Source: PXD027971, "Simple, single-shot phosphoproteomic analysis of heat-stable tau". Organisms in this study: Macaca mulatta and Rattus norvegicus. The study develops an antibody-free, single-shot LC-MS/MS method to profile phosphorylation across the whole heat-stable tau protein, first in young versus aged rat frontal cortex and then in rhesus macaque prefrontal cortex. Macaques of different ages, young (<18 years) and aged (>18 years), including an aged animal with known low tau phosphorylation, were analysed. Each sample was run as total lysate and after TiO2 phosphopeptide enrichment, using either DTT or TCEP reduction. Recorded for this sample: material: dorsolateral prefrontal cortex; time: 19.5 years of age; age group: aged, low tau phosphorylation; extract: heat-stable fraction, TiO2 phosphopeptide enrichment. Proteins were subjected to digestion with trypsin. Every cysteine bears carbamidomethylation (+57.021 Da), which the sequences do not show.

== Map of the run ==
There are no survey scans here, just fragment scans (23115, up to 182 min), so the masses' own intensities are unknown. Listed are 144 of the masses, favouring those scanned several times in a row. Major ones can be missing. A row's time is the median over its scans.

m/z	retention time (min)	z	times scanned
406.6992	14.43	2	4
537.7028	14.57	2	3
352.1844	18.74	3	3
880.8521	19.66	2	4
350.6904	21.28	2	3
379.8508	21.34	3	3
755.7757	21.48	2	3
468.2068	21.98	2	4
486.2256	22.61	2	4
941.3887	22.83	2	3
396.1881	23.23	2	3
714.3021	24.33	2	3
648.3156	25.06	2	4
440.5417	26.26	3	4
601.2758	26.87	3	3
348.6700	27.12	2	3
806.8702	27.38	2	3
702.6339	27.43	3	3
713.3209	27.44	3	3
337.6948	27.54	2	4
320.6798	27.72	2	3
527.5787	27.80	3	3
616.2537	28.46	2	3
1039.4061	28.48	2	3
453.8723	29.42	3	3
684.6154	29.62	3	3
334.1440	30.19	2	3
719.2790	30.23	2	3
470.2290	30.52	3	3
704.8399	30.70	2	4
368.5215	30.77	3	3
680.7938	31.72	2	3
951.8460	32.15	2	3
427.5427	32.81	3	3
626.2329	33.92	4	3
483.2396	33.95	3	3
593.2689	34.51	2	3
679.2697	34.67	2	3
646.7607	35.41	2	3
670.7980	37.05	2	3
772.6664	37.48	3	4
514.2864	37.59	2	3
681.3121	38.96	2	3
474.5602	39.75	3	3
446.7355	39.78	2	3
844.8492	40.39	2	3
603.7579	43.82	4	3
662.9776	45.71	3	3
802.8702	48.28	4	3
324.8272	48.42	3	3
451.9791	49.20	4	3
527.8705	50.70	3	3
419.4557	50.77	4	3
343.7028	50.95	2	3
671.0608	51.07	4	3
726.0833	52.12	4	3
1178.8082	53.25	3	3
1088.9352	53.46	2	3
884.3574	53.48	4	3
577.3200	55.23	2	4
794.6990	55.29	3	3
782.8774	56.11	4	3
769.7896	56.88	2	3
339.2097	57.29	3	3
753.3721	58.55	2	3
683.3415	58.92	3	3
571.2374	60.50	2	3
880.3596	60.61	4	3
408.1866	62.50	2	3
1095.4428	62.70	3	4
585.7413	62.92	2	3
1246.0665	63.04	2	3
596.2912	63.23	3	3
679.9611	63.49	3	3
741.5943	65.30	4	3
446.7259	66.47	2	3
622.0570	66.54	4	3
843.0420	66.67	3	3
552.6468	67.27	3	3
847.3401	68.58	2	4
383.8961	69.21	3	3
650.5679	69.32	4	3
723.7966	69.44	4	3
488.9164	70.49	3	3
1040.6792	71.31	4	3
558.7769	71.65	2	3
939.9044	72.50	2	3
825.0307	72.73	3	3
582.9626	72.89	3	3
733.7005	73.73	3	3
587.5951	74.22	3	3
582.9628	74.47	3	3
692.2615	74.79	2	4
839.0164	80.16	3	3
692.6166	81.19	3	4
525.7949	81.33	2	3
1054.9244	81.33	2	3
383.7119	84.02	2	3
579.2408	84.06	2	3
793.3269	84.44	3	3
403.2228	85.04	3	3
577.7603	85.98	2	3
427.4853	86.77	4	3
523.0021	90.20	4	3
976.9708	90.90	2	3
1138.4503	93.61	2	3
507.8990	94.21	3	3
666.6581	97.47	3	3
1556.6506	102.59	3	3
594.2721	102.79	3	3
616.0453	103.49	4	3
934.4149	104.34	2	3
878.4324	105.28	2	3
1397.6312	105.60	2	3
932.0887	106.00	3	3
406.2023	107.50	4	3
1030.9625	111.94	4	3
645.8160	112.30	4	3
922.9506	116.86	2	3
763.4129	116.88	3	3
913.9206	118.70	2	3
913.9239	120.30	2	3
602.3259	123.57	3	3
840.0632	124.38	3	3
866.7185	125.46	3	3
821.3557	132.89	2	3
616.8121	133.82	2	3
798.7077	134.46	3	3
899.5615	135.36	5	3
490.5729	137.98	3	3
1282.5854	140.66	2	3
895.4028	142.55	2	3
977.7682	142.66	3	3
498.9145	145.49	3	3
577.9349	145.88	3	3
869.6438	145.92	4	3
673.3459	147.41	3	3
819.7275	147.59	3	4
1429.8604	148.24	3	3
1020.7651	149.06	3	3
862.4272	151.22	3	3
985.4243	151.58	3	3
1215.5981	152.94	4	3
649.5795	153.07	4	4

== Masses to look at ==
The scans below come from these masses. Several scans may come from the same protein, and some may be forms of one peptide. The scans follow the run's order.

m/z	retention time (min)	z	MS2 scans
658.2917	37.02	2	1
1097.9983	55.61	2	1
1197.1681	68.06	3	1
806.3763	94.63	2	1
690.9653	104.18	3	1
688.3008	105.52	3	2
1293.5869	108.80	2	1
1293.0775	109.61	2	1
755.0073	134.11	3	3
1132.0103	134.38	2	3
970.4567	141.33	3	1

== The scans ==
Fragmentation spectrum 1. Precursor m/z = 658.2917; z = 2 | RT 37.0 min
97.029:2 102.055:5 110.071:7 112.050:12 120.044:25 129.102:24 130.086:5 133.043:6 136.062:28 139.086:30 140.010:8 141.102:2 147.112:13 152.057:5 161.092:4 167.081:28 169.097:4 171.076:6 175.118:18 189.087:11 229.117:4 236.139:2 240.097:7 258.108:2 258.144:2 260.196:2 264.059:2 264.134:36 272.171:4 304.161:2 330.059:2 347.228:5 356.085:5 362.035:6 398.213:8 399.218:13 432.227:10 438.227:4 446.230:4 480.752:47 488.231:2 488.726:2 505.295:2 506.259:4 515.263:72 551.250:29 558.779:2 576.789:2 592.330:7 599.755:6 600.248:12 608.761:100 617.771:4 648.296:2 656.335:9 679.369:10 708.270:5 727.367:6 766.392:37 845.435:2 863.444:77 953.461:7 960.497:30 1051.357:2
Interpretation: TSS[Phospho]PPSSSSASLK, probability 99%
Source protein: Muscular LMNA interacting protein (MLIP, F7EI76)
Matched peaks: 863.444 -> y9, 515.263 -> y11-H3PO4²⁺, 480.752 -> y10²⁺, 766.392 -> y8, 960.497 -> y10, 129.102 -> y1-H2O, 147.112 -> y1, 189.087 -> b2, 432.227 -> y9²⁺, 592.330 -> y6, 171.076 -> b2-H2O, 130.086 -> y1-NH3, 347.228 -> y3, 356.085 -> b3, 161.092 -> a2, 558.779 -> y12-H3PO4²⁺, 260.196 -> y2, 505.295 -> y5, 845.435 -> y9-H2O, 258.108 -> b3-H3PO4

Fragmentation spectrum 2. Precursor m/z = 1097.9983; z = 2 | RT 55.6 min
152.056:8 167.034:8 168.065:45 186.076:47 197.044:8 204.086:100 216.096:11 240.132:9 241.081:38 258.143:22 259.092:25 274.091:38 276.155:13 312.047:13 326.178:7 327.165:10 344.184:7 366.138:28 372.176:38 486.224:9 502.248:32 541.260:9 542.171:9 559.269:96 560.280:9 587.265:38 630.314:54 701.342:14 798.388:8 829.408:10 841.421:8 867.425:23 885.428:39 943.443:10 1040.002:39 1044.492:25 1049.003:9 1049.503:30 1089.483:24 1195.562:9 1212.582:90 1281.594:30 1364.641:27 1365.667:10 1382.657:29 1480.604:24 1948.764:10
Interpretation: [Acetyl]-SELNTKTS[Phospho]PATNQAAGPEEK, probability 70%; or [Acetyl]-SELNTKT[Phospho]SPATNQAAGPEEK, probability 30%
Source protein: Purkinje cell protein 4-like protein 1 (PCP4L1, H9FYP4)
Matched peaks under the best match: 559.269 -> y5, 1212.582 -> y12, 630.314 -> y6, 885.428 -> b8-H3PO4, 587.265 -> b5, 241.081 -> b2-H2O, 372.176 -> b3, 502.248 -> y4, 1281.594 -> y13-H3PO4, 1382.657 -> y14-H3PO4, 259.092 -> b2, 1044.492 -> y10, 1089.483 -> parent-NH3²⁺, 258.143 -> y2-H2O, 701.342 -> y7, 276.155 -> y2, 216.096 -> int NT, 943.443 -> y9, 829.408 -> y8, 1049.003 -> parent-H3PO4²⁺, 1195.562 -> y12-NH3, 486.224 -> b4, 541.260 -> y5-H2O, 798.388 -> b7-H2O, 344.184 -> a3

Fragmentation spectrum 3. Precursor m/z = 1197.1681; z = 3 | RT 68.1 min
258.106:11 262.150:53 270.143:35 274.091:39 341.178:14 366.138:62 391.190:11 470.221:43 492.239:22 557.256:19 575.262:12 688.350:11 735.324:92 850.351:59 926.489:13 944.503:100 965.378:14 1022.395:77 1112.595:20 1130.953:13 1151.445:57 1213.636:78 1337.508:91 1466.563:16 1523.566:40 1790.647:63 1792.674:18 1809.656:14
Interpretation: LSESSALKQPATPTAAES[Phospho]SEGEGEEGDDGGETESR with an M+1 precursor, probability 40%; or LSESSALKQPATPT[Phospho]AAESSEGEGEEGDDGGETESR with an M+1 precursor, probability 25%; or LSESSALKQPATPTAAESS[Phospho]EGEGEEGDDGGETESR with an M+1 precursor, probability 20%
Source protein: ATPase WRNIP1 (Wrnip1, Q8CG07, Rattus norvegicus)
Matched peaks under the best match: 944.503 -> b9, 735.324 -> y7, 1337.508 -> y13, 1213.636 -> b12, 1022.395 -> y10, 850.351 -> y8, 1151.445 -> y11, 262.150 -> y2, 470.221 -> int PTAAE, 1523.566 -> y15, 270.143 -> int PAT, 492.239 -> y4, 1112.595 -> b11, 557.256 -> b6-H2O, 965.378 -> y9, 341.178 -> int PTAA, 926.489 -> b9-H2O, 575.262 -> b6, 688.350 -> b7, 391.190 -> y3

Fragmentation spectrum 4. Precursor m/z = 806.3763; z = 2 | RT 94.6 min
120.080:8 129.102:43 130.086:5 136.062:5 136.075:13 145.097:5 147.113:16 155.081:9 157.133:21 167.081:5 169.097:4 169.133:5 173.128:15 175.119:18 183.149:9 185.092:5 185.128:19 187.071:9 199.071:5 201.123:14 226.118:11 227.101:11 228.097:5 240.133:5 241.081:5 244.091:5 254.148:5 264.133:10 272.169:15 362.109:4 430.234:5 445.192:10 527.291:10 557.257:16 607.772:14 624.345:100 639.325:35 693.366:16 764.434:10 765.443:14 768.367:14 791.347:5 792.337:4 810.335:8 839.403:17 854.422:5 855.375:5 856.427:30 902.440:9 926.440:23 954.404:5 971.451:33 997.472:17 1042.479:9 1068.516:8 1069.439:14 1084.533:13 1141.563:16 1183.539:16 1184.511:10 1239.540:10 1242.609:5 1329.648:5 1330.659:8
Interpretation: ALSTGLDYS[Phospho]PPSAPR, probability 99%
Source protein: Ataxin 1 (ATXN1, A0A5F7ZE11)
Matched peaks: 624.345 -> y6, 971.451 -> y9-H3PO4, 856.427 -> y8-H3PO4, 157.133 -> a2, 185.128 -> b2, 175.119 -> y1, 1141.563 -> y11-H3PO4, 693.366 -> y7-H3PO4, 173.128 -> int LS-CO, 272.169 -> y2, 201.123 -> int LS, 1069.439 -> y9, 136.075 -> immonium Y, 1084.533 -> b11-H3PO4, 527.291 -> y5, 1239.540 -> y11, 791.347 -> y7, 254.148 -> b3-H2O, 167.081 -> int PS-H2O, 1242.609 -> b13-H3PO4, 954.404 -> y8, 430.234 -> b5, 185.092 -> int PS, 1329.648 -> y13-H3PO4, 362.109 -> int S[Phospho]PP, 169.097 -> int AP

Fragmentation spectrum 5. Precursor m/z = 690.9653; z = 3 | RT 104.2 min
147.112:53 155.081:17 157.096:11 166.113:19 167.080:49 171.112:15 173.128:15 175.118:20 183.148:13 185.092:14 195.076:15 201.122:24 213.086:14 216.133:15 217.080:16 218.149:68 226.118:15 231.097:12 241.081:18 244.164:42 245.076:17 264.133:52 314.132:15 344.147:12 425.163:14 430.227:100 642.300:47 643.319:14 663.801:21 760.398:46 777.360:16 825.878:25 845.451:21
Interpretation: unknown

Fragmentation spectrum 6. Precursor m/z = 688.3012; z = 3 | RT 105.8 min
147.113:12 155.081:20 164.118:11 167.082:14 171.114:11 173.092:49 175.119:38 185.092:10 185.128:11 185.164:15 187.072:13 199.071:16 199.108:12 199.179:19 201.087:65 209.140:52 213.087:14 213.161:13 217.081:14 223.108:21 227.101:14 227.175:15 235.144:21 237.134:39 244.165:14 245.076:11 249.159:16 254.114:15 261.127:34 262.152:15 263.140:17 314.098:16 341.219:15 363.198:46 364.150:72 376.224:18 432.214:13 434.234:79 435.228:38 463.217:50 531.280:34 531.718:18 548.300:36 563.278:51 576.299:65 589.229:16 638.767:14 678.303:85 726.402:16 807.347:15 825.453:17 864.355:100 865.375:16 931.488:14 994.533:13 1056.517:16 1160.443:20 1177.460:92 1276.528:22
Interpretation: AEYVLIVDS[Phospho]EGEDEATSR, probability 99%
Source protein: Muscular LMNA interacting protein (MLIP, F7EI76)
Matched peaks: 1177.460 -> y11-H3PO4, 678.303 -> y6, 434.234 -> y4, 364.150 -> b3, 201.087 -> b2, 576.299 -> b5, 563.278 -> y5, 463.217 -> b4, 173.092 -> a2, 363.198 -> y3, 175.119 -> y1, 1276.528 -> y12-H3PO4, 235.144 -> int YV-CO, 199.179 -> int LI-CO, 376.224 -> int YVL, 531.718 -> y10-H3PO4²⁺, 263.140 -> int YV, 589.229 -> y11-H3PO4²⁺, 807.347 -> y7, 185.164 -> int VL-CO, 262.152 -> y2, 227.175 -> int LI, 217.081 -> int ED-CO, 638.767 -> y12-H3PO4²⁺, 213.161 -> int VL, 187.072 -> int EG, 245.076 -> int ED

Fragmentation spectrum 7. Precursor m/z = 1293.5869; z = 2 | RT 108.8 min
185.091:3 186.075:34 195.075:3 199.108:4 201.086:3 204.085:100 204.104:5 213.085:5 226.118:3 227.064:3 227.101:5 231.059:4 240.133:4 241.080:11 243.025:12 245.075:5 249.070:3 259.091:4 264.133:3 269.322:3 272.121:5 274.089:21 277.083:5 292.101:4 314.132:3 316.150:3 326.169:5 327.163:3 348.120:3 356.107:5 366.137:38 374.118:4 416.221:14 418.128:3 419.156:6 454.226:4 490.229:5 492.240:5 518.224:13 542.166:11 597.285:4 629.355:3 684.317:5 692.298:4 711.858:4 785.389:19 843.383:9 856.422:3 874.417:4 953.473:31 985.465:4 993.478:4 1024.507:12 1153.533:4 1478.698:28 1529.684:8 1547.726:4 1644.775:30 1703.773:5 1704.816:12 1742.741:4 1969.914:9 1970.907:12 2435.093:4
Interpretation: AAEM[Oxidation]VPDLPS[Phospho]PPMEAPAPASNPSGR with an M+1 precursor, probability 99%
Source protein: TOM1-like protein 2 isoform 3 (TOM1L2, I0FPF0)
Matched peaks: 953.473 -> y10, 1644.775 -> y17-H3PO4, 1478.698 -> y15, 785.389 -> y8, 416.221 -> y4, 518.224 -> b5, 1024.507 -> y11, 1970.907 -> y20-H3PO4+i, 843.383 -> b8, 1969.914 -> y20-H3PO4, 419.156 -> b4, 272.121 -> b3, 490.229 -> a5, 326.169 -> int PDL, 1742.741 -> y17, 985.465 -> y20-H3PO4²⁺, 1547.726 -> y16-H3PO4, 454.226 -> b5-CH4SO, 240.133 -> int APA, 856.422 -> y9, 348.120 -> int AEM[Oxidation], 327.163 -> int APAS

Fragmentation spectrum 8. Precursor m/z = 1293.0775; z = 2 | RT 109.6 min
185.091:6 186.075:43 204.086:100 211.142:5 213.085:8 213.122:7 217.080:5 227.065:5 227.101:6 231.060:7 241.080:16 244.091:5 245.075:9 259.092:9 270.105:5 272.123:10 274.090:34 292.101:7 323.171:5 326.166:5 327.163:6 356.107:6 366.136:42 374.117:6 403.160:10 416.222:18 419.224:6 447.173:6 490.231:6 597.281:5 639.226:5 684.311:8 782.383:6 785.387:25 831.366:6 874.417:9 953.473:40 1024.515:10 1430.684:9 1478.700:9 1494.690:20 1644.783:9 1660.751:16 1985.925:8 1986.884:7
Interpretation: AAEMVPDLPS[Phospho]PPM[Oxidation]EAPAPASNPSGR, probability 90%
Source protein: TOM1-like protein 2 isoform 3 (TOM1L2, I0FPF0)
Matched peaks: 953.473 -> y10, 785.387 -> y8, 1494.690 -> y15, 416.222 -> y4, 1660.751 -> y17-H3PO4, 1024.515 -> y11, 272.123 -> b3, 403.160 -> b4, 1985.925 -> y20-H3PO4, 327.163 -> int APAS

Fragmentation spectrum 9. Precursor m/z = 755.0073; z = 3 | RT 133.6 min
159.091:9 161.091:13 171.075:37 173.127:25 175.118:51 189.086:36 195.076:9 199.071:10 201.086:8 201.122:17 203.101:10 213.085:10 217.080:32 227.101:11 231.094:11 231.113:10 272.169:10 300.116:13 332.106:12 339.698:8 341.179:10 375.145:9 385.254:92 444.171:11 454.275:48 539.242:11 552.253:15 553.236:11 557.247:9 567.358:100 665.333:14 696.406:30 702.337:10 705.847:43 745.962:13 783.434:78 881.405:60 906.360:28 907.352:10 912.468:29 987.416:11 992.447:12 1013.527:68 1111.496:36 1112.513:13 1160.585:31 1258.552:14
Interpretation: STEGSLSEDVFTESELS[Phospho]PIR, probability 99%
Source protein: Oxidation resistance protein 1 (OXR1, A0A5F7ZXG1)
Matched peaks: 567.358 -> y5-H3PO4, 385.254 -> y3, 783.434 -> y7-H3PO4, 1013.527 -> y9-H3PO4, 881.405 -> y7, 175.118 -> y1, 454.275 -> y4-H3PO4, 171.075 -> b2-H2O, 189.086 -> b2, 1111.496 -> y9, 217.080 -> int SE, 1160.585 -> y10-H3PO4, 696.406 -> y6-H3PO4, 912.468 -> y8-H3PO4, 906.360 -> b9, 173.127 -> int SL-CO, 201.122 -> int SL, 552.253 -> y4, 665.333 -> y5, 1258.552 -> y10, 300.116 -> b3-H2O, 161.091 -> a2, 992.447 -> y8-H2O, 332.106 -> int SED, 231.094 -> int TE, 444.171 -> b5-H2O, 987.416 -> b10-H2O, 199.071 -> int SE-H2O, 203.101 -> int TE-CO, 213.085 -> int TE-H2O, 557.247 -> b6-H2O, 375.145 -> b4

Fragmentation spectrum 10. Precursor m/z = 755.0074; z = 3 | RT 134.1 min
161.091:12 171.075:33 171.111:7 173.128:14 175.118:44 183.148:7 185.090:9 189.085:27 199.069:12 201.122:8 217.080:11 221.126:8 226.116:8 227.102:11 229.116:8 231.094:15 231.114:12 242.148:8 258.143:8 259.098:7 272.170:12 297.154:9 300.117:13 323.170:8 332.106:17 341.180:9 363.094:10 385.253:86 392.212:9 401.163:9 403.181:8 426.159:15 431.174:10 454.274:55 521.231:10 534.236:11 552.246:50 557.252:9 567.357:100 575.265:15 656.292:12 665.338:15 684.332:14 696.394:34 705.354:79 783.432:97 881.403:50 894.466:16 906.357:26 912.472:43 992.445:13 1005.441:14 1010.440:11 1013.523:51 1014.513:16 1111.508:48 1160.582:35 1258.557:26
Same precursor as scan 9. The peaks in common include scan 9's b9, y1, y3, y4, y5, y7, y9 and y10.
Interpretation: STEGSLSEDVFTESELS[Phospho]PIR, probability 99%
Source protein: Oxidation resistance protein 1 (OXR1, A0A5F7ZXG1)
Matched peaks: 567.357 -> y5-H3PO4, 783.432 -> y7-H3PO4, 385.253 -> y3, 454.274 -> y4-H3PO4, 1013.523 -> y9-H3PO4, 552.246 -> y4, 881.403 -> y7, 1111.508 -> y9, 175.118 -> y1, 912.472 -> y8-H3PO4, 1160.582 -> y10-H3PO4, 696.394 -> y6-H3PO4, 171.075 -> b2-H2O, 189.085 -> b2, 1258.557 -> y10, 906.357 -> b9, 332.106 -> int SED, 575.265 -> b6, 665.338 -> y5, 231.094 -> int TE, 1005.441 -> b10, 173.128 -> int SL-CO, 992.445 -> y8-H2O, 300.117 -> b3-H2O, 199.069 -> int SE-H2O, 161.091 -> a2, 534.236 -> y4-H2O, 217.080 -> int SE, 1010.440 -> y8, 431.174 -> int SEDV, 557.252 -> b6-H2O, 392.212 -> y7-H3PO4²⁺, 201.122 -> int SL, 258.143 -> int GSL

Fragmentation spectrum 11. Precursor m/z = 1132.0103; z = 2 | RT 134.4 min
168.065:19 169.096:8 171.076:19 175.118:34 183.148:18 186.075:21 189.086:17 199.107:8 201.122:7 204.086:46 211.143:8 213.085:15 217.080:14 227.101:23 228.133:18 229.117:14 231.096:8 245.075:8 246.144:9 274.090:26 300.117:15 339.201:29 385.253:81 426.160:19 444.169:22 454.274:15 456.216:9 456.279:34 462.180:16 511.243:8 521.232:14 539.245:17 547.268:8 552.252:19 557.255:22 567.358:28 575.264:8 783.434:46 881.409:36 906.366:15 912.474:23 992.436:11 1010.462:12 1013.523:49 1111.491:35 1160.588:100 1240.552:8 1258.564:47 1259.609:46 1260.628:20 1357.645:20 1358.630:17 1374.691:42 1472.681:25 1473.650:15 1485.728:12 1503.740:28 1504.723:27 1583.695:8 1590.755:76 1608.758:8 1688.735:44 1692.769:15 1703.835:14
Same neutral mass as scan 10, at another charge and at about the same time. Recurring here: scan 10's b6, b9, y1, y3, y4, y7, y9 and y10.
Interpretation: STEGSLSEDVFTESELS[Phospho]PIR, probability 99%
Source protein: Oxidation resistance protein 1 (OXR1, A0A5F7ZXG1)
Matched peaks: 1160.588 -> y10-H3PO4, 385.253 -> y3, 1590.755 -> y14-H3PO4, 1013.523 -> y9-H3PO4, 1258.564 -> y10, 783.434 -> y7-H3PO4, 1688.735 -> y14, 1374.691 -> y12-H3PO4, 881.409 -> y7, 1111.491 -> y9, 175.118 -> y1, 567.358 -> y5-H3PO4, 912.474 -> y8-H3PO4, 444.169 -> b5-H2O, 557.255 -> b6-H2O, 1357.645 -> y11, 171.076 -> b2-H2O, 552.252 -> y4, 183.148 -> int PI-CO, 189.086 -> b2, 462.180 -> b5, 454.274 -> y4-H3PO4, 906.366 -> b9, 213.085 -> int TE-H2O, 300.117 -> b3-H2O, 1703.835 -> y15-H3PO4, 217.080 -> int SE, 992.436 -> y8-H2O, 1583.695 -> y13-H2O, 211.143 -> int PI, 231.096 -> int TE, 245.075 -> int ED, 575.264 -> b6, 547.268 -> a6, 1240.552 -> y10-H2O, 201.122 -> int SL

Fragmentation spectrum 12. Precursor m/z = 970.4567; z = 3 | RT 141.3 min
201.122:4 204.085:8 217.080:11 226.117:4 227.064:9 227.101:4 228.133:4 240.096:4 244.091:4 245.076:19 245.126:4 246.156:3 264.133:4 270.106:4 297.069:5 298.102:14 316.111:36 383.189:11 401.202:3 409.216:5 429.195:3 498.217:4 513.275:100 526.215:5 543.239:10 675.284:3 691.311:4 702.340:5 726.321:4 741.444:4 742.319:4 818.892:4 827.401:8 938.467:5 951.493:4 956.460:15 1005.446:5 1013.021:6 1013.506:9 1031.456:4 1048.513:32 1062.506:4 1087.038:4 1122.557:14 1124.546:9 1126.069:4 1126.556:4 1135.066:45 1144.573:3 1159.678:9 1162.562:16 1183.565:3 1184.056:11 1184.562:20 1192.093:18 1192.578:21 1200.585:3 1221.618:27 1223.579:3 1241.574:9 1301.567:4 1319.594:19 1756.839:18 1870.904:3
Interpretation: EDALNPFLFQGSRDPPSLSSAS[Phospho]PPGSR, probability 50%; or EDALNPFLFQGSRDPPSLS[Phospho]SASPPGSR, probability 20%; or EDALNPFLFQGSRDPPSLSS[Phospho]ASPPGSR, probability 20%
Source protein: Rab11 family-interacting protein 5 (RAB11FIP5, F7AFF0)
Matched peaks under the best match: 513.275 -> y5, 1135.066 -> y22-H3PO4²⁺, 316.111 -> b3, 1221.618 -> y13-H3PO4, 1184.562 -> y22²⁺+i, 245.076 -> b2, 1319.594 -> y13, 1192.093 -> y23-H3PO4²⁺, 956.460 -> y19-H3PO4²⁺, 298.102 -> b3-H2O, 1184.056 -> y22²⁺, 217.080 -> a2, 543.239 -> b5, 227.064 -> b2-H2O, 827.401 -> y9-H3PO4, 1005.446 -> y19²⁺, 526.215 -> b5-NH3, 245.126 -> y2-NH3, 1301.567 -> y13-H2O, 201.122 -> int SL, 818.892 -> y17-H3PO4²⁺, 228.133 -> int LN, 401.202 -> a4, 429.195 -> b4

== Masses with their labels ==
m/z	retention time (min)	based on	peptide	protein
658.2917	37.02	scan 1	TSS[Phospho]PPSSSSASLK	MLIP
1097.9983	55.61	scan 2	[Acetyl]-SELNTKTS[Phospho]PATNQAAGPEEK (site uncertain)	PCP4L1
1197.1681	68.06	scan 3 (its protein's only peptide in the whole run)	LSESSALKQPATPTAAES[Phospho]SEGEGEEGDDGGETESR with an M+1 precursor (site uncertain)	Wrnip1 (rests on one peptide)
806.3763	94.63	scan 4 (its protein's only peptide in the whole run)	ALSTGLDYS[Phospho]PPSAPR	ATXN1 (rests on one peptide)
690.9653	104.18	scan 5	unknown	-
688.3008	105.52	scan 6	AEYVLIVDS[Phospho]EGEDEATSR	MLIP
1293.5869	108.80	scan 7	AAEM[Oxidation]VPDLPS[Phospho]PPMEAPAPASNPSGR with an M+1 precursor	TOM1L2
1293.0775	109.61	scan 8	AAEMVPDLPS[Phospho]PPM[Oxidation]EAPAPASNPSGR	TOM1L2
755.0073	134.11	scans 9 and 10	STEGSLSEDVFTESELS[Phospho]PIR	OXR1
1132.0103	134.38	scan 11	STEGSLSEDVFTESELS[Phospho]PIR	OXR1
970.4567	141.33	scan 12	EDALNPFLFQGSRDPPSLSSAS[Phospho]PPGSR (site uncertain)	RAB11FIP5

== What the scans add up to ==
- Scans 1 and 6: 2 peptides of Muscular LMNA interacting protein (MLIP, F7EI76). These scans cover residues 138-155 and 345-357 of its 992 residues.